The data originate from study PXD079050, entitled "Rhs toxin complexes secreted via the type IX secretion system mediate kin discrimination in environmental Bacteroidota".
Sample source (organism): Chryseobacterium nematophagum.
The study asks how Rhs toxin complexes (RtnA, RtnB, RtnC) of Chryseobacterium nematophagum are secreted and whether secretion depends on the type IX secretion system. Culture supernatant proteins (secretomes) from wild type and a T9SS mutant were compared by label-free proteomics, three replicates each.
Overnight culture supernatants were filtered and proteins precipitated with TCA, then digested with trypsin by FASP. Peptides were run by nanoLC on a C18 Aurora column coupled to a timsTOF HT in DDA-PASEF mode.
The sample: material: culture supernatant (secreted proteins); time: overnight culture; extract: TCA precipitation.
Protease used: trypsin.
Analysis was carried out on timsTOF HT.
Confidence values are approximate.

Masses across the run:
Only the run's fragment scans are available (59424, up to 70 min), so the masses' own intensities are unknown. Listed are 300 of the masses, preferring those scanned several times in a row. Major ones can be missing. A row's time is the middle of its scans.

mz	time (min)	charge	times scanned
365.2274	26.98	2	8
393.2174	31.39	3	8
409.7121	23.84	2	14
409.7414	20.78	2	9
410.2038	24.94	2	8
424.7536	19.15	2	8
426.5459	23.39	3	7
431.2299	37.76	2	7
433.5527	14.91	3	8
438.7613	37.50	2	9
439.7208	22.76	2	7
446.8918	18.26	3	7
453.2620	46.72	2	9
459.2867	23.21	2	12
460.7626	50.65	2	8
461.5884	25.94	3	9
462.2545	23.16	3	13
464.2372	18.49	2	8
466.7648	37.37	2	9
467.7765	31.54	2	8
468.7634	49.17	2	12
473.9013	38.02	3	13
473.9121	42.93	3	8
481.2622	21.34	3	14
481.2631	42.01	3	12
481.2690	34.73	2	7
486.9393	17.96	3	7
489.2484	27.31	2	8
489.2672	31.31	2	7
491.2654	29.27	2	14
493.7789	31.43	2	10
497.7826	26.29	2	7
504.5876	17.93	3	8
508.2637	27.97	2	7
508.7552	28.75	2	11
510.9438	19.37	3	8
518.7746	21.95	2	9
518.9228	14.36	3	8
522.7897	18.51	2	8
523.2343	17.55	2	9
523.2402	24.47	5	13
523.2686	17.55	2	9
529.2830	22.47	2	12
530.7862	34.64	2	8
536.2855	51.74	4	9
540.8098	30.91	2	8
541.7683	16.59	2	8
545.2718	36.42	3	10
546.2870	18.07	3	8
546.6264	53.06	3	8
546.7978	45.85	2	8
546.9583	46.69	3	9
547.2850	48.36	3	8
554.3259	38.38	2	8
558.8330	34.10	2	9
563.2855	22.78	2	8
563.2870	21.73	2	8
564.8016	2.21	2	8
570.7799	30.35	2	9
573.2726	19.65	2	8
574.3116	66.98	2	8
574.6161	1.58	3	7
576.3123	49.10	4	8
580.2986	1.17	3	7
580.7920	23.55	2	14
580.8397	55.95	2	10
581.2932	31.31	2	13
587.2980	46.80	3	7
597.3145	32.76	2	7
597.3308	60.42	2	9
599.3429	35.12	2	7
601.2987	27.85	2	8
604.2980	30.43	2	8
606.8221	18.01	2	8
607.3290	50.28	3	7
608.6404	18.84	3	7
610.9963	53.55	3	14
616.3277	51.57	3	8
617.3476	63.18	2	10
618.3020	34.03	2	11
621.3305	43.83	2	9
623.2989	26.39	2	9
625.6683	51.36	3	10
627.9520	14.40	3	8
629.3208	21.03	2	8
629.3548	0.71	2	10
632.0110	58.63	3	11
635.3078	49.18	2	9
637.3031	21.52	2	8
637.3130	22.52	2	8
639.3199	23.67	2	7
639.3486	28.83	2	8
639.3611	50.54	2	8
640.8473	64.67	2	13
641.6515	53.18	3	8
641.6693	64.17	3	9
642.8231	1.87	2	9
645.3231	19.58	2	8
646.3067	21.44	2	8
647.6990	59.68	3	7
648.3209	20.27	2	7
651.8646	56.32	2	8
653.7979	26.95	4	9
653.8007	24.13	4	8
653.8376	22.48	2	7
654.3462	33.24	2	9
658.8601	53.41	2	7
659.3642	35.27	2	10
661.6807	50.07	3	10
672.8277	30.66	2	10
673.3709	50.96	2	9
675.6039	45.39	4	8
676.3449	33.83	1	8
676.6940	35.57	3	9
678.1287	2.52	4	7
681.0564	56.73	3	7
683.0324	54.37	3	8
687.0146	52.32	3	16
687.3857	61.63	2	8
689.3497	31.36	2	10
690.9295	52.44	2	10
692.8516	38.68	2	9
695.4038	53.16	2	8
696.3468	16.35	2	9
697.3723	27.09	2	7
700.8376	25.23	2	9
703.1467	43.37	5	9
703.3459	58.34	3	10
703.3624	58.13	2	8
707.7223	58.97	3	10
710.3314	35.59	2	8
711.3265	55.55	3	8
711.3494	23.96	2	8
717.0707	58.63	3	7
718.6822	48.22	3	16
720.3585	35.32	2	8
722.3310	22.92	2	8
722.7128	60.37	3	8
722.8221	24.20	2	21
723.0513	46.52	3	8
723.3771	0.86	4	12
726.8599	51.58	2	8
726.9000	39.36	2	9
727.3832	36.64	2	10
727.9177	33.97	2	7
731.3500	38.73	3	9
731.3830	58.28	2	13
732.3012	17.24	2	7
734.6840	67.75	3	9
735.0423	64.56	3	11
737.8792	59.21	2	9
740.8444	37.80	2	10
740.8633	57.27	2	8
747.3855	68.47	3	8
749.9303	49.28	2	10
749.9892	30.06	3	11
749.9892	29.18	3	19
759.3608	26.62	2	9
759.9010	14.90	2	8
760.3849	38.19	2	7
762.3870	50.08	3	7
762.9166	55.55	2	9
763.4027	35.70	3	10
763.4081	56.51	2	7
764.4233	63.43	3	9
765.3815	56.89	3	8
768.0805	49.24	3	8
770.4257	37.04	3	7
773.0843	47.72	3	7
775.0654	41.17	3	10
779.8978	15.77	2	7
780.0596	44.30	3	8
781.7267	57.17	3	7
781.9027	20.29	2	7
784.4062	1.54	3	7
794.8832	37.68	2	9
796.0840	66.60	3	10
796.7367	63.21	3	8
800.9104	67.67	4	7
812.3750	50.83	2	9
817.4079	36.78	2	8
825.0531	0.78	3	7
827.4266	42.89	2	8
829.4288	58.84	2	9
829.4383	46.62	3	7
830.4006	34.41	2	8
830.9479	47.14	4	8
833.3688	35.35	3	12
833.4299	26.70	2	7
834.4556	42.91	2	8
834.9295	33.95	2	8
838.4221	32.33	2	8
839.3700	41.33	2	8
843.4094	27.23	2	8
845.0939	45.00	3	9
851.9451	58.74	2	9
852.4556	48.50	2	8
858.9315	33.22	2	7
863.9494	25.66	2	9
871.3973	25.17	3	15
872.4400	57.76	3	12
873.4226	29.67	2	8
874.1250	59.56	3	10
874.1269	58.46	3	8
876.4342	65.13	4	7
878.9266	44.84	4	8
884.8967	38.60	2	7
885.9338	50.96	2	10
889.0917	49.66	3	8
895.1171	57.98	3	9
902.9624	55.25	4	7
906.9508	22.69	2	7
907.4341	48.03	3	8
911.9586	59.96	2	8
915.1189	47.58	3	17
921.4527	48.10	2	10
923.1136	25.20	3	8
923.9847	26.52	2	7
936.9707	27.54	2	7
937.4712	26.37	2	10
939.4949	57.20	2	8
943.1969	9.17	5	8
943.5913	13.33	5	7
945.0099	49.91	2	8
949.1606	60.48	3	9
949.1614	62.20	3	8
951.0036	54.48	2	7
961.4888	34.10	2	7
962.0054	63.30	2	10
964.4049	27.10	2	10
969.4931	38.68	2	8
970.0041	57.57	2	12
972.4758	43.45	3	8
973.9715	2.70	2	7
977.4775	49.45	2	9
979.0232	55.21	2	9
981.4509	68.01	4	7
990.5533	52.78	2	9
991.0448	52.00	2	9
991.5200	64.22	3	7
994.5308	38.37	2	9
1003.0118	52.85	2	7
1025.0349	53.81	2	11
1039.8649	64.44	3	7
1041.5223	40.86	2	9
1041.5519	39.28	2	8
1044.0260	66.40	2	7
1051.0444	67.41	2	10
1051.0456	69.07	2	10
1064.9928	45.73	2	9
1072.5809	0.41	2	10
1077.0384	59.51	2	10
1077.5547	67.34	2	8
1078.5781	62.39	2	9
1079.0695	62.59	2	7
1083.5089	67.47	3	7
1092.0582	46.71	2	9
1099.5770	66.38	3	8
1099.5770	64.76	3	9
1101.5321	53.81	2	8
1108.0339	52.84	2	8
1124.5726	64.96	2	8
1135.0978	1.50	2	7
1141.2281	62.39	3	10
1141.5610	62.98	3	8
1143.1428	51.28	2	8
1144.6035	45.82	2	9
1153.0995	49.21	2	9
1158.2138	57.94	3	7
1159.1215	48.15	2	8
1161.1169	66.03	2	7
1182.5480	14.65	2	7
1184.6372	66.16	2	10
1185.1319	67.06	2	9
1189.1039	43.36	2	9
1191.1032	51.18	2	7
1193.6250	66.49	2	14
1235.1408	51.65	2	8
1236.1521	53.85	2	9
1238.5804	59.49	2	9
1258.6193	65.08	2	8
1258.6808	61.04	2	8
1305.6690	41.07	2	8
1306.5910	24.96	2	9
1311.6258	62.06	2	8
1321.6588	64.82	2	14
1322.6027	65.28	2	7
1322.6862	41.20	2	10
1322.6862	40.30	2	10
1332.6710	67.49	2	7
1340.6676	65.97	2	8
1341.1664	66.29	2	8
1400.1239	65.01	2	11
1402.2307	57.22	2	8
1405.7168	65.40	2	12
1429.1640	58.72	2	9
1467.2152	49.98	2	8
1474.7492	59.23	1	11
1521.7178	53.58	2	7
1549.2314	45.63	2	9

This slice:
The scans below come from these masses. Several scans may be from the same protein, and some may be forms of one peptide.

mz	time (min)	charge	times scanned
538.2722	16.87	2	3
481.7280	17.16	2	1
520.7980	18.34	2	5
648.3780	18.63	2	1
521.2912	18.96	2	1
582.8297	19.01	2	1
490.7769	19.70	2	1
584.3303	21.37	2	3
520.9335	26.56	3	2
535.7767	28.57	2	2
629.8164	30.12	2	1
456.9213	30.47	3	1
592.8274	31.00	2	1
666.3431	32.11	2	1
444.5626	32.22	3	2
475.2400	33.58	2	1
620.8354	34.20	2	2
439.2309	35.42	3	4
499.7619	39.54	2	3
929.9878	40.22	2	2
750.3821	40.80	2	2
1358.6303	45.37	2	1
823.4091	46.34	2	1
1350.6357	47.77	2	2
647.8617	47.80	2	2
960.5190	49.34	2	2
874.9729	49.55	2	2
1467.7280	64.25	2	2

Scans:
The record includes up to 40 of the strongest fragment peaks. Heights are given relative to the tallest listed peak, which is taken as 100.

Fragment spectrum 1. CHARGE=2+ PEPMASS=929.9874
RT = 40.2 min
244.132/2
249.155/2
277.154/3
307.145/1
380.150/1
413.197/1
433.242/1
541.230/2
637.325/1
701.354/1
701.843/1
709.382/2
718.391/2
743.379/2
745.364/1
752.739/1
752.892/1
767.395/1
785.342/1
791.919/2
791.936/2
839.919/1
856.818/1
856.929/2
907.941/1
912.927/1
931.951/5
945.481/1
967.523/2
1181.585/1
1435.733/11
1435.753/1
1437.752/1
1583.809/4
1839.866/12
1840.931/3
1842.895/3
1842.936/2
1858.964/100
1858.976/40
Leading candidate: LYFPNKESLQLTYDK
Match probability: 0.90
Fragment assignments:
767.395: y6
967.523: y8 +SL
1435.733: y12
791.919: y13²⁺ +F
277.154: b2 +LY
856.929: b14²⁺
244.132: y2-H2O
709.382: b12-NH3²⁺
249.155: a2
1858.964: prec

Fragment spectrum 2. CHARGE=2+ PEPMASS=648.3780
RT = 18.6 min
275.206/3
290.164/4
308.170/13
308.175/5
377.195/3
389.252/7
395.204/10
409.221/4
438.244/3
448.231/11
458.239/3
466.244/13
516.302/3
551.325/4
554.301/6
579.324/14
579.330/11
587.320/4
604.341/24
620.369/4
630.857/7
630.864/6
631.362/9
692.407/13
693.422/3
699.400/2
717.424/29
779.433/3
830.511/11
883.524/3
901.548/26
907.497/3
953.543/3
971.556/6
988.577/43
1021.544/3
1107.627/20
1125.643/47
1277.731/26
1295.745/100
Leading candidate: GLHSAIISQNKK
Match probability: 0.99
Fragment assignments:
275.206: y2 +KK
389.252: y3 +N
604.341: y5 +SQ
717.424: y6 +I
830.511: y7 +I
901.548: y8 +A
988.577: y9 +S
1125.643: y10 +H
308.170: b3 +GLH
395.204: b4 +S
466.244: b5 +A
579.324: b6 +I
290.164: b6²⁺
692.407: b7 +I
779.433: b8 +S
907.497: b9 +Q
1021.544: b10 +N
587.320: y5-NH3
883.524: y8-H2O
971.556: y9-NH3
1107.627: y10-H2O
377.195: b4-H2O
448.231: b5-H2O
438.244: a5
1295.745: prec
409.221: internal LHSA
458.239: internal SQNK

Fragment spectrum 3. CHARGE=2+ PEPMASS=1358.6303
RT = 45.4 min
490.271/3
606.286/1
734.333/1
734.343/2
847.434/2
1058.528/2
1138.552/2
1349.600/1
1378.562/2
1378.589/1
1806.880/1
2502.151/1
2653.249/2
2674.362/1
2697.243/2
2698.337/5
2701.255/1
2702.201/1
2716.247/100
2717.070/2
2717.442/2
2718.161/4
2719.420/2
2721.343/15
Leading candidate: SQNYLQIGYASIC[Carbamidomethyl]C[Carbamidomethyl]GPPSTEPVM[Oxidation]K
Match probability: 0.90
Fragment assignments:
490.271: y4
1058.528: y10
1378.589: y12 +C[Carbamidomethyl]C[Carbamidomethyl]
606.286: b5
734.343: b6 +Q
847.434: b7 +I
1138.552: b10 +GYA
1349.600: prec-H2O²⁺
2716.247: prec

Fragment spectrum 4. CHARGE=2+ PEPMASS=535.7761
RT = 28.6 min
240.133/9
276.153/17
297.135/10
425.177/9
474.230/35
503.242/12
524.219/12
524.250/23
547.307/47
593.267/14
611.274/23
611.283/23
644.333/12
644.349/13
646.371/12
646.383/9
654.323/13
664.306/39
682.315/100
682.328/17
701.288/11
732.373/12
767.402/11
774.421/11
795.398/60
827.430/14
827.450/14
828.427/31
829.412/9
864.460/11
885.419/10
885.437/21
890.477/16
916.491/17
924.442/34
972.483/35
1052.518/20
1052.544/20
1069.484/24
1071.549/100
Leading candidate: unknown

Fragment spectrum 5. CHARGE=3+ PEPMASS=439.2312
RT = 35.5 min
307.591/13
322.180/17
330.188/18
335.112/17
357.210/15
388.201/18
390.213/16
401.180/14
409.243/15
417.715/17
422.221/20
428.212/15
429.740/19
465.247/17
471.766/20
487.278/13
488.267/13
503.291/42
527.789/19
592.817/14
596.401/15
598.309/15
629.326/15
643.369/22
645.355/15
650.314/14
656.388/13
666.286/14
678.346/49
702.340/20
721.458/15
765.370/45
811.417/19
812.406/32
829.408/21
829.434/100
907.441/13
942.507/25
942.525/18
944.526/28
Leading candidate: MLEIGERPWGK
Match probability: 0.99
Fragment assignments:
390.213: y3 +WGK
643.369: y5 +RP
942.507: y8 +IGE
471.766: y8²⁺
592.817: y10²⁺ +LE
829.434: b7
811.417: b7-H2O
812.406: b7-NH3

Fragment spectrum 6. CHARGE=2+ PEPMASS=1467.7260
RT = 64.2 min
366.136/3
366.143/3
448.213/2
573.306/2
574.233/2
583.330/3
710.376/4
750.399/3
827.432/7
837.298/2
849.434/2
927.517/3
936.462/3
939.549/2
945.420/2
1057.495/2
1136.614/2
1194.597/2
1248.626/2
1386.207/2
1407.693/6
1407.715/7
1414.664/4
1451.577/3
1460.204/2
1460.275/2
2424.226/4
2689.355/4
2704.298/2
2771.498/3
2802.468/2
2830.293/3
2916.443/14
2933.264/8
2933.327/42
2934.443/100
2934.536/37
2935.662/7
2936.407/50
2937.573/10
Leading candidate: IFQDNYYIEDIIPLNFSSSNSIVDK
Match probability: 0.60
Could also be: none of these, 0.40
Fragment assignments:
849.434: y8
936.462: y9 +S
1407.715: y13
1057.495: b8
1414.664: b11 +EDI
2934.443: prec

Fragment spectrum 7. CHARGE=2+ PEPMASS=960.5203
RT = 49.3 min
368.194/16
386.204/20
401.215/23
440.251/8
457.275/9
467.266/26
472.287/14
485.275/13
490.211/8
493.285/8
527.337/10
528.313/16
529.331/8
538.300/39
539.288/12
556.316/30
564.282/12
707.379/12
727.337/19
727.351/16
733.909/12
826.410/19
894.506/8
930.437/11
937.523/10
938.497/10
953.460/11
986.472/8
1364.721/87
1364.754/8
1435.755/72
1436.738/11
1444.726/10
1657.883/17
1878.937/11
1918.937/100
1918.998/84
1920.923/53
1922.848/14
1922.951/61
Leading candidate: GLNTVAPQLSIVYYPER
Match probability: 0.99
Fragment assignments:
401.215: y3 +PER
564.282: y4 +Y
727.337: y5 +Y
826.410: y6 +V
1364.721: y11
1435.755: y12 +A
386.204: b4
485.275: b5 +V
556.316: b6 +A
894.506: b9 +PQL
368.194: b4-H2O
467.266: b5-H2O
538.300: b6-H2O
539.288: b6-NH3
457.275: a5
528.313: a6

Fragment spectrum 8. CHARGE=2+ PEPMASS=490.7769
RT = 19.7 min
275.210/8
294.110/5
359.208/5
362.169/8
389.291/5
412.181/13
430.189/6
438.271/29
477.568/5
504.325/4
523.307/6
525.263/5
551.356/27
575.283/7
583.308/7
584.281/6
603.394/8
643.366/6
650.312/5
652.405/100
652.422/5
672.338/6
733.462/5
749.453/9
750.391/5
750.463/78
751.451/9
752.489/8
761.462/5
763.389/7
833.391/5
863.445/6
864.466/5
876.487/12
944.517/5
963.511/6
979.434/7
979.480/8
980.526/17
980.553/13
Leading candidate: DNVTIYKK
Match probability: 0.99
Fragment assignments:
275.210: y2 +KK
438.271: y3 +Y
551.356: y4 +I
652.405: y5 +T
430.189: b4
733.462: y6-H2O
412.181: b4-H2O
525.263: b5-H2O

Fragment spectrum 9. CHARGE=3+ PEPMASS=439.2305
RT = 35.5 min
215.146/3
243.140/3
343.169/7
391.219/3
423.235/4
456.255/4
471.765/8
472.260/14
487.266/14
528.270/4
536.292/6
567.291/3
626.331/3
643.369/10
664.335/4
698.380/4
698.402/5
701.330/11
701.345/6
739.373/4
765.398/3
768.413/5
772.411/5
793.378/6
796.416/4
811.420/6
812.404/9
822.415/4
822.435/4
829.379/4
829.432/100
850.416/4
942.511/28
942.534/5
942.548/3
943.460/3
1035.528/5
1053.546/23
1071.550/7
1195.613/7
The same precursor as scan 5 and at about the same time. The peaks in common include that scan's b7, y5, y8 and y8²⁺.
Leading candidate: MLEIGERPWGK
Match probability: 0.99
Fragment assignments:
643.369: y5
772.411: y6 +E
942.511: y8 +IG
471.765: y8²⁺
1071.550: y9 +E
536.292: y9²⁺
487.266: b4
829.432: b7 +GER
626.331: y5-NH3
1053.546: y9-H2O
811.420: b7-H2O
812.404: b7-NH3

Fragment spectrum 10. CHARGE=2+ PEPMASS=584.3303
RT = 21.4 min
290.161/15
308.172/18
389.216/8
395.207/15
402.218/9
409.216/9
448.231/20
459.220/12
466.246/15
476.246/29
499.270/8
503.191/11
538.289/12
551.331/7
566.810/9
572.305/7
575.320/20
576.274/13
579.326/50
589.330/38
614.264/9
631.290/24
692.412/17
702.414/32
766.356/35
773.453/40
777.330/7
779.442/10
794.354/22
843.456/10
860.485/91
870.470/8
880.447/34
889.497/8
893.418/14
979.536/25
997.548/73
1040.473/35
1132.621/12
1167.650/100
Against scan 2, this peptide measures about 128.10 Da lighter. The peaks in common include that scan's b3, b4, b5, b6, b7 and b8. Moved by the same mass: that scan's y5 to 476.246 (y4 here), y6 to 589.330 (y5 here), y7 to 702.414 (y6 here), y8 to 773.453 (y7 here), y9 to 860.485 (y8 here).
Leading candidate: GLHSAIISQNK
Match probability: 0.99
Fragment assignments:
389.216: y3 +QNK
476.246: y4 +S
589.330: y5 +I
702.414: y6 +I
773.453: y7 +A
860.485: y8 +S
997.548: y9 +H
499.270: y9²⁺
308.172: b3 +GLH
395.207: b4 +S
466.246: b5 +A
579.326: b6 +I
692.412: b7 +I
779.442: b8 +S
459.220: y4-NH3
572.305: y5-NH3
843.456: y8-NH3
979.536: y9-H2O
448.231: b5-H2O
889.497: b9-H2O
551.331: a6
575.320: prec-H2O²⁺
1167.650: prec

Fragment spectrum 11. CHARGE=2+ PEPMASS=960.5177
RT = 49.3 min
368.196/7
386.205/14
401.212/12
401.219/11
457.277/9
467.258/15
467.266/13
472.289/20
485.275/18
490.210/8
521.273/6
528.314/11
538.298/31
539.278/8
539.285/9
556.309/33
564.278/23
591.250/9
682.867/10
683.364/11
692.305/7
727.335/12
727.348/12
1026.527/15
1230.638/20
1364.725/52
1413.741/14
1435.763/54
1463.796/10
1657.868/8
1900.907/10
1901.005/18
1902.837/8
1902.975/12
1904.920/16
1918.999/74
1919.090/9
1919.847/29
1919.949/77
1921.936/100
The same precursor as scan 7 and at about the same time. Recurring here: that scan's b4, b5, b6, y3, y4, y5, y11 and y12.
Leading candidate: GLNTVAPQLSIVYYPER
Match probability: 0.90
Fragment assignments:
401.212: y3 +PER
564.278: y4 +Y
727.335: y5 +Y
1026.527: y8 +SIV
1364.725: y11 +PQL
682.867: y11²⁺
1435.763: y12 +A
386.205: b4
485.275: b5 +V
556.309: b6 +A
368.196: b4-H2O
467.258: b5-H2O
538.298: b6-H2O
539.285: b6-NH3
457.277: a5
528.314: a6
683.364: y11²⁺ isotope

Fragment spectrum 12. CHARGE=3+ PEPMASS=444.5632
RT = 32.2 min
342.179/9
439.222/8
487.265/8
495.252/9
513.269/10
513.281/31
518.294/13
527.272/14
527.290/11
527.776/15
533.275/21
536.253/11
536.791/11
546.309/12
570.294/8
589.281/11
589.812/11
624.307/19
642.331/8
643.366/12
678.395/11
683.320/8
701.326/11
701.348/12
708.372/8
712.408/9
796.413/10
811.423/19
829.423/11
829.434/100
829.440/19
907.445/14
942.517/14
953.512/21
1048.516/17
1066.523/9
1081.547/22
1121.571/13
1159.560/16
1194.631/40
Leading candidate: M[Oxidation]LEIGERPWGK
Match probability: 0.90
Fragment assignments:
487.265: y4
643.366: y5 +R
829.434: y7 +GE
942.517: y8 +I
811.423: y7-H2O
527.272: y9-H2O²⁺
527.776: y9-NH3²⁺
1121.571: b10-CH4SO

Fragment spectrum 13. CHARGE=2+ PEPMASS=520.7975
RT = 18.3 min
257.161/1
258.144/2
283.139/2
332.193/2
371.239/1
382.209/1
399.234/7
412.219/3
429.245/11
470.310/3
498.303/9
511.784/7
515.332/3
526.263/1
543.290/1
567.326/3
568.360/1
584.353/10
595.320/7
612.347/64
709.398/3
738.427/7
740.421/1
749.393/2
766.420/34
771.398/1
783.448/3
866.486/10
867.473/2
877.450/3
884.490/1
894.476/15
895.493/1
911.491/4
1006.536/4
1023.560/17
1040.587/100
Leading candidate: RIEVNPGQK
Match probability: 0.99
Fragment assignments:
332.193: y3 +GQK
429.245: y4 +P
543.290: y5 +N
771.398: y7 +EV
884.490: y8 +I
399.234: b3 +RIE
498.303: b4 +V
612.347: b5 +N
709.398: b6 +P
766.420: b7 +G
894.476: b8 +Q
257.161: y2-H2O
258.144: y2-NH3
412.219: y4-NH3
526.263: y5-NH3
382.209: b3-NH3
595.320: b5-NH3
749.393: b7-NH3
877.450: b8-NH3
371.239: a3
470.310: a4
584.353: a5
738.427: a7
866.486: a8
1040.587: prec
283.139: internal PGQ

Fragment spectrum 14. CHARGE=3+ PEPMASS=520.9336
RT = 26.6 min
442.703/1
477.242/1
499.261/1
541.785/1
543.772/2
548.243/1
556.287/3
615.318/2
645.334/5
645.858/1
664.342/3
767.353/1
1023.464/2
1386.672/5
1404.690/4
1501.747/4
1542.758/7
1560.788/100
Leading candidate: RDPSRDGIVNFER
Match probability: 0.90
Fragment assignments:
664.342: y5
645.334: y11²⁺
1404.690: y12 +D
1386.672: b12
548.243: y4-NH3
767.353: b7-NH3
1560.788: prec

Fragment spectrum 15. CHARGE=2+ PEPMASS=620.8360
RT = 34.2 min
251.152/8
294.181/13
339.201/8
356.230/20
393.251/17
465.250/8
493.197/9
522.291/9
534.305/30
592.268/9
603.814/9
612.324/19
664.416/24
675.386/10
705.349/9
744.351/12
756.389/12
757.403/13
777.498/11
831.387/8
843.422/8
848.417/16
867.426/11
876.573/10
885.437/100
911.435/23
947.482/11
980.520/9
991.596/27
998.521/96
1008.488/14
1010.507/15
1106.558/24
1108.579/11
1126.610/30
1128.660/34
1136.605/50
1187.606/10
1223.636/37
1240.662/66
Leading candidate: NKIESFEVFK
Match probability: 0.99
Fragment assignments:
294.181: y2 +FK
393.251: y3 +V
522.291: y4 +E
756.389: y6 +SF
885.437: y7 +E
998.521: y8 +I
1126.610: y9 +K
356.230: b3 +NKI
848.417: b7
947.482: b8 +V
867.426: y7-H2O
980.520: y8-H2O
339.201: b3-NH3
831.387: b7-NH3
612.324: prec-NH3²⁺
1240.662: prec
493.197: internal ESFE

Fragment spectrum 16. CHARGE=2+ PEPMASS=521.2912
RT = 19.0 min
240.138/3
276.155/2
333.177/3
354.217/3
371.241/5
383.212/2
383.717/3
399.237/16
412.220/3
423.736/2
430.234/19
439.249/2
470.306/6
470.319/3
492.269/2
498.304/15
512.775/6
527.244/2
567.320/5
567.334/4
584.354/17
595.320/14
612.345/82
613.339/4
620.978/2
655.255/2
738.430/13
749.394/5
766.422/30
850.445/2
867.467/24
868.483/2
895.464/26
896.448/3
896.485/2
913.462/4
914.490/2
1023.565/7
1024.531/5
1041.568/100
Against scan 13, the neutral mass is about 0.99 Da heavier. The peaks in common include scan 13's b3, b4, b5 and b7. Moved by the same mass: scan 13's b8 to 895.464, y3 to 333.177, y4 to 430.234.
Leading candidate: RIEVNPGQ[Deamidated]K
Match probability: 0.99
Fragment assignments:
276.155: y2 +Q[Deamidated]K
333.177: y3 +G
430.234: y4 +P
399.237: b3 +RIE
498.304: b4 +V
612.345: b5 +N
766.422: b7 +PG
383.717: b7²⁺
895.464: b8 +Q[Deamidated]
412.220: y4-H2O
527.244: y5-NH3
867.467: y8-H2O
595.320: b5-NH3
749.394: b7-NH3
371.241: a3
470.306: a4
584.354: a5
738.430: a7
512.775: prec-NH3²⁺
1041.568: prec

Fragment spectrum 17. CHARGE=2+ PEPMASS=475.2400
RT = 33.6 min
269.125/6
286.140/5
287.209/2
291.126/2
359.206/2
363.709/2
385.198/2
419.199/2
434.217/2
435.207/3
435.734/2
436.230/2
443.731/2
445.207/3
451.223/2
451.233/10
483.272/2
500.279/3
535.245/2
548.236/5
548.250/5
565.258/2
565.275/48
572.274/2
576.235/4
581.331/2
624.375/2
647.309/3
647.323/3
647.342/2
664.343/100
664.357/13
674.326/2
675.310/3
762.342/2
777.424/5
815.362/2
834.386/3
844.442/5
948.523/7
Leading candidate: DGIVNFER
Match probability: 0.98
Fragment assignments:
451.233: y3 +FER
565.275: y4 +N
664.343: y5 +V
777.424: y6 +I
286.140: b3 +DGI
548.250: y4-NH3
647.309: y5-NH3

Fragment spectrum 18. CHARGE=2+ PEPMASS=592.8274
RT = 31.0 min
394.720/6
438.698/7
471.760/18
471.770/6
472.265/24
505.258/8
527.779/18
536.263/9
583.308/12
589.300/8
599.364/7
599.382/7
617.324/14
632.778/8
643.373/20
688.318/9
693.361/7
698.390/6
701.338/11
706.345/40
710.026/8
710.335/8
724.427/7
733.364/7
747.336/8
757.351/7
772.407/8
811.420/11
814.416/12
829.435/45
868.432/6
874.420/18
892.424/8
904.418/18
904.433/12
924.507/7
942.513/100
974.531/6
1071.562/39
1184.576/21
Compared with scan 9, this peptide measures about 131.03 Da lighter. Recurring here: that scan's y5, y6, y8, y8²⁺ and y9. Moved by the same mass: that scan's b7 to 698.390 (b6 here).
Leading candidate: LEIGERPWGK
Match probability: 0.99
Fragment assignments:
643.373: y5
772.407: y6 +E
829.435: y7 +G
942.513: y8 +I
471.760: y8²⁺
1071.562: y9 +E
698.390: b6
811.420: y7-H2O
924.507: y8-H2O
527.779: y9-NH3²⁺

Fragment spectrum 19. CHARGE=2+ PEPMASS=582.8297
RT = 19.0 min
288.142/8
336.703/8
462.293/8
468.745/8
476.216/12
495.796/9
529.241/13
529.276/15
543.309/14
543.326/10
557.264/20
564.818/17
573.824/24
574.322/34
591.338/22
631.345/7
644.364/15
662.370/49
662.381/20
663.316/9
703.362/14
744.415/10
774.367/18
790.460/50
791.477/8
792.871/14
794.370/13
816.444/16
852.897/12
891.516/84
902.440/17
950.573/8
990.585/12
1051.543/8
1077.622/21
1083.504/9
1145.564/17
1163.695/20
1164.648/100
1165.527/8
Leading candidate: SSVTKAELTTK
Match probability: 0.99
Fragment assignments:
462.293: y4
591.338: y5 +E
662.370: y6 +A
790.460: y7 +K
891.516: y8 +T
990.585: y9 +V
495.796: y9²⁺
1077.622: y10 +S
574.322: b6
703.362: b7 +E
816.444: b8 +L
644.364: y6-H2O
573.824: prec-H2O²⁺
1164.648: prec

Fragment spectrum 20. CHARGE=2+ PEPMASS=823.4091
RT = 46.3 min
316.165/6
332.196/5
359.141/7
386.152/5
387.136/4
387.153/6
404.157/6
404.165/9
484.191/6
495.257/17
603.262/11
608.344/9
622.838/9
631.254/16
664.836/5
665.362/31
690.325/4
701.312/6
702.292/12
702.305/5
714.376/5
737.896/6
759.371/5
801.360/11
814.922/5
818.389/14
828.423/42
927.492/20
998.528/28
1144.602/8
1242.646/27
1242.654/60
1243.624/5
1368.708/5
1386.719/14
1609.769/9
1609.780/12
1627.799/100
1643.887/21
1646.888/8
Leading candidate: QMGSPFAVYGIYNAK
Match probability: 0.99
Fragment assignments:
332.196: y3 +NAK
495.257: y4 +Y
608.344: y5 +I
665.362: y6 +G
828.423: y7 +Y
927.492: y8 +V
998.528: y9 +A
1242.654: y11 +PF
1386.719: y13 +GS
759.371: y14²⁺ +M
404.157: b4
818.389: b8
1368.708: y13-H2O
386.152: b4-H2O
387.136: b4-NH3
484.191: b5-NH3
631.254: b6-NH3
701.312: b7-H2O
702.292: b7-NH3
801.360: b8-NH3
316.165: internal PFA

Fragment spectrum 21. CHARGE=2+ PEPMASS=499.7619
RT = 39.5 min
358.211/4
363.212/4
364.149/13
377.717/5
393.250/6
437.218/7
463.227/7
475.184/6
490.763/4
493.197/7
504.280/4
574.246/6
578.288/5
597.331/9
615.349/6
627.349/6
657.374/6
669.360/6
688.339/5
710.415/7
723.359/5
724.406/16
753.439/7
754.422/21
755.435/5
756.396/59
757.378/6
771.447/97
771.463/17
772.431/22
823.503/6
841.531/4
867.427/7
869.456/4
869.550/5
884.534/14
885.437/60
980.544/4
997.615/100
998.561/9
Compared with scan 15, this peptide measures about 242.15 Da lighter. The peaks in common include that scan's y3, y6 and y7.
Leading candidate: IESFEVFK
Match probability: 0.99
Fragment assignments:
393.250: y3 +VFK
669.360: y5 +FE
756.396: y6 +S
885.437: y7 +E
504.280: y4-H2O
867.427: y7-H2O
490.763: prec-H2O²⁺
364.149: internal ESF
493.197: internal ESFE

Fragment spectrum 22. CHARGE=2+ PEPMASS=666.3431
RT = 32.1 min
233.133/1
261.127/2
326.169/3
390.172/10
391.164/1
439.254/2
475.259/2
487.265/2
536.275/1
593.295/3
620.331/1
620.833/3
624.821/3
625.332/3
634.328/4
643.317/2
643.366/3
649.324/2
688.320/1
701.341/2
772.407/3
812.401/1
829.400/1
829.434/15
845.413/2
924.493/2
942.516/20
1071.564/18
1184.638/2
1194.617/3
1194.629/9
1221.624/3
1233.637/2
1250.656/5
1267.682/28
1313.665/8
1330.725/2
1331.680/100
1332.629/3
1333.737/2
Same neutral mass as scan 12, in a different charge state and at about the same time. Shared peaks include scan 12's y4, y5, y7 and y8.
Leading candidate: M[Oxidation]LEIGERPWGK
Match probability: 0.99
Fragment assignments:
487.265: y4
643.366: y5 +R
772.407: y6 +E
829.434: y7 +G
942.516: y8 +I
1071.564: y9 +E
536.275: y9²⁺
1184.638: y10 +L
261.127: b2 +M[Oxidation]L
390.172: b3 +E
845.413: b7
593.295: b10²⁺ +PWG
812.401: y7-NH3
924.493: y8-H2O
326.169: b3-CH4SO
439.254: b4-CH4SO
233.133: a2
1331.680: prec

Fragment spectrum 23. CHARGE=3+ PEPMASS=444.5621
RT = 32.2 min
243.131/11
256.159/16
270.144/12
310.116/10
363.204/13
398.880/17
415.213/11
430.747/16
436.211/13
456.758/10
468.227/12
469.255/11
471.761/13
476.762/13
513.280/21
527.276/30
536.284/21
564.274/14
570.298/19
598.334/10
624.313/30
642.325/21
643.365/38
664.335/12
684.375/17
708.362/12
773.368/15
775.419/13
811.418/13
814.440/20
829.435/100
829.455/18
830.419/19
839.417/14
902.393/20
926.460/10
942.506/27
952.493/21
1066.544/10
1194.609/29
Same precursor as scan 12 and at about the same time. The peaks in common include scan 12's y5, y7 and y8.
Leading candidate: M[Oxidation]LEIGERPWGK
Match probability: 0.90
Fragment assignments:
643.365: y5
829.435: y7 +GE
415.213: y7²⁺
942.506: y8 +I
471.761: y8²⁺
536.284: y9²⁺ +E
469.255: y4-H2O
811.418: y7-H2O
527.276: y9-H2O²⁺

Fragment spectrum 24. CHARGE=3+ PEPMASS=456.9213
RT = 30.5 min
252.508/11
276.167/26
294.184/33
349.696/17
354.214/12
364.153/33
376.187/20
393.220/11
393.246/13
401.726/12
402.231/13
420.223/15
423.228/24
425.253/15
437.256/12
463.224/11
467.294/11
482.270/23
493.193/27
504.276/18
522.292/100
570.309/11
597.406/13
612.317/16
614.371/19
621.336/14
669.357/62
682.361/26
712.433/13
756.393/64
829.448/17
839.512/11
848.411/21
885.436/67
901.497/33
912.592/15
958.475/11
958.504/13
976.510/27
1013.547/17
Relative to scan 15, this peptide measures about 128.08 Da heavier. Recurring here: scan 15's y2, y3, y4, y6 and y7. Moved by the same mass: scan 15's b7 to 976.510 (b8 here).
Leading candidate: KNKIESFEVFK
Match probability: 0.99
Fragment assignments:
294.184: y2 +FK
393.246: y3 +V
522.292: y4 +E
669.357: y5 +F
756.393: y6 +S
885.436: y7 +E
976.510: b8
612.317: y10-NH3²⁺
354.214: b3-NH3
467.294: b4-NH3
958.504: b8-H2O
364.153: internal ESF
376.187: internal FEV
493.193: internal ESFE

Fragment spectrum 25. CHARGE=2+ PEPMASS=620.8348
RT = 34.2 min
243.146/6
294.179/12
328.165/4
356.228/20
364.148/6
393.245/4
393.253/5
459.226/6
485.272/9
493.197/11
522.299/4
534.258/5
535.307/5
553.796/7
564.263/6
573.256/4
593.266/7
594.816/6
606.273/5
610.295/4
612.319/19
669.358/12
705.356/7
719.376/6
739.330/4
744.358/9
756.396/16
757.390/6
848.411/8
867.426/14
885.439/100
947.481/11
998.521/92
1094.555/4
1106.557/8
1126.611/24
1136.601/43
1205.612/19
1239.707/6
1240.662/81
Same precursor as scan 15 and at about the same time. Shared peaks include scan 15's b8, y2, y3, y4, y6, y7, y8 and y9.
Leading candidate: NKIESFEVFK
Match probability: 0.99
Fragment assignments:
294.179: y2 +FK
393.253: y3 +V
522.299: y4 +E
669.358: y5 +F
756.396: y6 +S
885.439: y7 +E
998.521: y8 +I
1126.611: y9 +K
243.146: b2 +NK
356.228: b3 +I
485.272: b4 +E
719.376: b6 +SF
848.411: b7 +E
947.481: b8 +V
1094.555: b9 +F
867.426: y7-H2O
612.319: prec-NH3²⁺
1240.662: prec
364.148: internal ESF
493.197: internal ESFE

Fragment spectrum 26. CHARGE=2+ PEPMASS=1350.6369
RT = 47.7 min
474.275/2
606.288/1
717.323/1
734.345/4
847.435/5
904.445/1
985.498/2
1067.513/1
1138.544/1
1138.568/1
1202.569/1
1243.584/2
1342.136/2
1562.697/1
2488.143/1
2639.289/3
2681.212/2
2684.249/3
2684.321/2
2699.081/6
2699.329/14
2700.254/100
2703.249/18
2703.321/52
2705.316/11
Compared with scan 3, this peptide measures about 15.99 Da lighter. Shared peaks include that scan's b5, b6, b7 and b10. Shifted by that mass: that scan's y4 to 474.275.
Leading candidate: SQNYLQIGYASIC[Carbamidomethyl]C[Carbamidomethyl]GPPSTEPVMK
Match probability: 0.90
Fragment assignments:
474.275: y4
985.498: y9
1202.569: y11 +C[Carbamidomethyl]G
1562.697: y14 +SIC[Carbamidomethyl]
606.288: b5
734.345: b6 +Q
847.435: b7 +I
904.445: b8 +G
1067.513: b9 +Y
1138.544: b10 +A
717.323: b6-NH3
1342.136: prec-NH3²⁺
2700.254: prec

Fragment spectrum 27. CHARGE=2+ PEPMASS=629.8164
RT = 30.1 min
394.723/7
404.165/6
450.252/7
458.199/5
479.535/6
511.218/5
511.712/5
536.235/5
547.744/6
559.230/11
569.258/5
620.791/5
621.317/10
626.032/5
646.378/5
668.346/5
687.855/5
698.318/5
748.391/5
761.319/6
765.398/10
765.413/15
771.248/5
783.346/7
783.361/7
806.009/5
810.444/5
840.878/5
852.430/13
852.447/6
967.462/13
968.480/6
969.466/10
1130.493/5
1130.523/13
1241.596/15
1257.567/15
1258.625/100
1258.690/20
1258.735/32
Leading candidate: KYDSPAFFQR
Match probability: 0.99
Fragment assignments:
450.252: y3 +FQR
668.346: y5 +AF
765.398: y6 +P
852.430: y7 +S
967.462: y8 +D
1130.523: y9 +Y

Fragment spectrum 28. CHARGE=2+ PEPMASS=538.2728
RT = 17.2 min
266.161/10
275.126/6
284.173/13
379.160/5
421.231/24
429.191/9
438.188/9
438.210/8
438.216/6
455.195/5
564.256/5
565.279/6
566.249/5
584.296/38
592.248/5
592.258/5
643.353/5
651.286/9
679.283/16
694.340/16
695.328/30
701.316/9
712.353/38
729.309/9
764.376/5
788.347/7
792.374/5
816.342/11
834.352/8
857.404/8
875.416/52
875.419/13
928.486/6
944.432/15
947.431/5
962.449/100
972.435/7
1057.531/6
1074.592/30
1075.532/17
Leading candidate: LSYQYHHK
Match probability: 0.99
Fragment assignments:
284.173: y2 +HK
421.231: y3 +H
584.296: y4 +Y
712.353: y5 +Q
875.416: y6 +Y
438.210: y6²⁺
962.449: y7 +S
792.374: b6
266.161: y2-H2O
695.328: y5-NH3
944.432: y7-H2O
764.376: a6
1075.532: prec
275.126: internal HH
379.160: internal SYQ
429.191: internal QYH
438.188: internal YHH
455.195: internal YQY
566.249: internal QYHH
592.248: internal YQYH

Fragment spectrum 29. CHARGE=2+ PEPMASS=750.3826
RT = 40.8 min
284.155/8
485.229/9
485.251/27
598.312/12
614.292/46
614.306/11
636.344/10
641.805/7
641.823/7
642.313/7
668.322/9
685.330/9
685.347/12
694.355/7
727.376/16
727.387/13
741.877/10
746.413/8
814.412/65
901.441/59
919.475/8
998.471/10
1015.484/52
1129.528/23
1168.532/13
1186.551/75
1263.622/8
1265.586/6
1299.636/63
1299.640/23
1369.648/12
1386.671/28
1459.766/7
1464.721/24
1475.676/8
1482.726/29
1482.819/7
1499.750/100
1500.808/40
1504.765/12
Leading candidate: ISLGNNSSIEYFR
Match probability: 0.99
Fragment assignments:
485.251: y3 +YFR
614.292: y4 +E
727.376: y5 +I
814.412: y6 +S
901.441: y7 +S
1015.484: y8 +N
1129.528: y9 +N
1186.551: y10 +G
1299.636: y11 +L
1386.671: y12 +S
1168.532: y10-H2O
641.805: y11-NH3²⁺
1369.648: y12-NH3
685.330: y12-NH3²⁺
998.471: b10-NH3
1499.750: prec
642.313: y11-NH3²⁺ isotope

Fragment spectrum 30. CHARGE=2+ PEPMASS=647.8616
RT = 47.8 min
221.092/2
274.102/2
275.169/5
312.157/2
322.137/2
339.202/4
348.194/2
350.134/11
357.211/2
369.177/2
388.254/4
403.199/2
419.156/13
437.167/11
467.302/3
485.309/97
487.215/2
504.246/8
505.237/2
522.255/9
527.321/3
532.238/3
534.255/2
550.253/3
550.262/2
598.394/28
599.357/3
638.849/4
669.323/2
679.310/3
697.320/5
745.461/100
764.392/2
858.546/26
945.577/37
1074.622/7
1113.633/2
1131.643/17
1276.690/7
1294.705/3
Leading candidate: YGESIFIPLGAK
Match probability: 0.99
Fragment assignments:
275.169: y3 +GAK
388.254: y4 +L
485.309: y5 +P
598.394: y6 +I
745.461: y7 +F
858.546: y8 +I
945.577: y9 +S
1074.622: y10 +E
1131.643: y11 +G
221.092: b2 +YG
350.134: b3 +E
437.167: b4 +S
550.253: b5 +I
697.320: b6 +F
1113.633: y11-H2O
419.156: b4-H2O
532.238: b5-H2O
679.310: b6-H2O
322.137: a3
522.255: a5
669.323: a6
638.849: prec-H2O²⁺
1294.705: prec
274.102: internal GES
339.202: internal PLGA
348.194: internal SIF

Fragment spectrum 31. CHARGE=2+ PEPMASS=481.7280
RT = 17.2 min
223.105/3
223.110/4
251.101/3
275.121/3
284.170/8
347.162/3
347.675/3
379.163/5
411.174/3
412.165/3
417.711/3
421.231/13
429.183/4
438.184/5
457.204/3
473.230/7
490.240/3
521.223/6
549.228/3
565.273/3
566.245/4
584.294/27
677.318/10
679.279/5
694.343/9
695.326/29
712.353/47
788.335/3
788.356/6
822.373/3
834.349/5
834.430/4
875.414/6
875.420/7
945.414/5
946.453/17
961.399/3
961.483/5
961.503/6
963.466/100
Against scan 28, the neutral mass is about 113.09 Da lighter. The peaks in common include scan 28's y2, y3, y4, y5 and y6. Moved by the same mass: scan 28's b6 to 679.279 (b5 here).
Leading candidate: SYQYHHK
Match probability: 0.99
Fragment assignments:
284.170: y2 +HK
421.231: y3 +H
584.294: y4 +Y
712.353: y5 +Q
875.414: y6 +Y
251.101: b2 +SY
379.163: b3 +Q
679.279: b5 +YH
695.326: y5-NH3
223.110: a2
566.245: internal QYHH

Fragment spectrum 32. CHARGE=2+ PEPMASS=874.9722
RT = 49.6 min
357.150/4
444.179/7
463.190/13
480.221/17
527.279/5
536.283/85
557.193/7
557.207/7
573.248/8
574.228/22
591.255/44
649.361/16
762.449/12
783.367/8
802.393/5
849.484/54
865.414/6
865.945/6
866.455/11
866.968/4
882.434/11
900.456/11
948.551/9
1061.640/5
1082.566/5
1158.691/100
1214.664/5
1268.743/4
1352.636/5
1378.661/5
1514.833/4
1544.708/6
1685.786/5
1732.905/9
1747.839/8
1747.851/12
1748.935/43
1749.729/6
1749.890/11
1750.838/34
Leading candidate: FSNNQPLVSIIPTYR
Match probability: 0.99
Fragment assignments:
536.283: y4
649.361: y5 +I
762.449: y6 +I
849.484: y7 +S
948.551: y8 +V
1061.640: y9 +L
1158.691: y10 +P
1514.833: y13 +NNQ
463.190: b4
591.255: b5 +Q
900.456: b8 +PLV
1268.743: y11-H2O
573.248: b5-H2O
574.228: b5-NH3
1082.566: b10-H2O
866.455: prec-NH3²⁺
1748.935: prec
357.150: internal NNQ

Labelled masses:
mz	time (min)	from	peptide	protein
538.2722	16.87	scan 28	LSYQYHHK	Cupin domain-containing protein (A0A3M7L9N0)
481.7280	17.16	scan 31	SYQYHHK	Cupin domain-containing protein (A0A3M7L9N0)
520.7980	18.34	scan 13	RIEVNPGQK	Cupin domain-containing protein (A0A3M7L9N0)
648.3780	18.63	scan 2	GLHSAIISQNKK	Uncharacterized protein (A0A3M7L6Z3)
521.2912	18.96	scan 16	RIEVNPGQ[Deamidated]K	Cupin domain-containing protein (A0A3M7L9N0)
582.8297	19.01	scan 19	SSVTKAELTTK	Uncharacterized protein (A0A3M7L6Z3)
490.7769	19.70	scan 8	DNVTIYKK	Uncharacterized protein (A0A3M7L6Z3)
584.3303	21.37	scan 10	GLHSAIISQNK	Uncharacterized protein (A0A3M7L6Z3)
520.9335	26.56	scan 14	RDPSRDGIVNFER	Uncharacterized protein (A0A3M7L6Z3)
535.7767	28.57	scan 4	unassigned	-
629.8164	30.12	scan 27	KYDSPAFFQR	Acyloxyacyl hydrolase (A0A3M7L7X8)
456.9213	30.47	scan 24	KNKIESFEVFK	Uncharacterized protein (A0A3M7L6Z3)
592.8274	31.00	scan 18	LEIGERPWGK	Cupin domain-containing protein (A0A3M7L9N0)
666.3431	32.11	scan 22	M[Oxidation]LEIGERPWGK	Cupin domain-containing protein (A0A3M7L9N0)
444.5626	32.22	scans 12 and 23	M[Oxidation]LEIGERPWGK	Cupin domain-containing protein (A0A3M7L9N0)
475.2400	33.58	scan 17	DGIVNFER	Uncharacterized protein (A0A3M7L6Z3)
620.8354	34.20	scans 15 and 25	NKIESFEVFK	Uncharacterized protein (A0A3M7L6Z3)
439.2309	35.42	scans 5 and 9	MLEIGERPWGK	Cupin domain-containing protein (A0A3M7L9N0)
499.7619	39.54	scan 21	IESFEVFK	Uncharacterized protein (A0A3M7L6Z3)
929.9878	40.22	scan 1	LYFPNKESLQLTYDK	Uncharacterized protein (A0A3M7LFU8)
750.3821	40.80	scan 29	ISLGNNSSIEYFR	Uncharacterized protein (A0A3M7LFU8)
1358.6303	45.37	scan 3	SQNYLQIGYASIC[Carbamidomethyl]C[Carbamidomethyl]GPPSTEPVM[Oxidation]K	Uncharacterized protein (A0A3M7L6Z3)
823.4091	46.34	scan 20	QMGSPFAVYGIYNAK	Acyloxyacyl hydrolase (A0A3M7L7X8)
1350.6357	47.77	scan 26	SQNYLQIGYASIC[Carbamidomethyl]C[Carbamidomethyl]GPPSTEPVMK	Uncharacterized protein (A0A3M7L6Z3)
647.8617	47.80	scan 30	YGESIFIPLGAK	Cupin domain-containing protein (A0A3M7L9N0)
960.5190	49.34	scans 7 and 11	GLNTVAPQLSIVYYPER	Acyloxyacyl hydrolase (A0A3M7L7X8)
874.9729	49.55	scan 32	FSNNQPLVSIIPTYR	Acyloxyacyl hydrolase (A0A3M7L7X8)
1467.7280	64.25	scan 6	IFQDNYYIEDIIPLNFSSSNSIVDK (uncertain)	Uncharacterized protein (A0A3M7LFU8), if the peptide is right

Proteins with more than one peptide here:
- Scans 1 and 29: 2 peptides of Uncharacterized protein (D1632_04400, A0A3M7LFU8). These scans cover residues 46-60 and 212-224 of its 563 residues. Scan 6 may belong here too.
- Scans 2, 3, 8, 10, 14, 15, 17, 19, 21, 24, 25 and 26: 10 peptides of Uncharacterized protein (D1632_12930, A0A3M7L6Z3). These scans cover residues 21-44, 52-62, 92-116 and 118-136 of its 136 residues.
- Scans 5, 9, 12, 13, 16, 18, 22, 23, 28, 30 and 31: 6 peptides of Cupin domain-containing protein (D1632_17880, A0A3M7L9N0). These scans cover residues 1-11, 25-41 and 66-77 of its 114 residues.
- Scans 7, 11, 20, 27 and 32: 4 peptides of Acyloxyacyl hydrolase (D1632_14040, A0A3M7L7X8). These scans cover residues 97-111, 190-206, 302-316 and 338-347 of its 389 residues.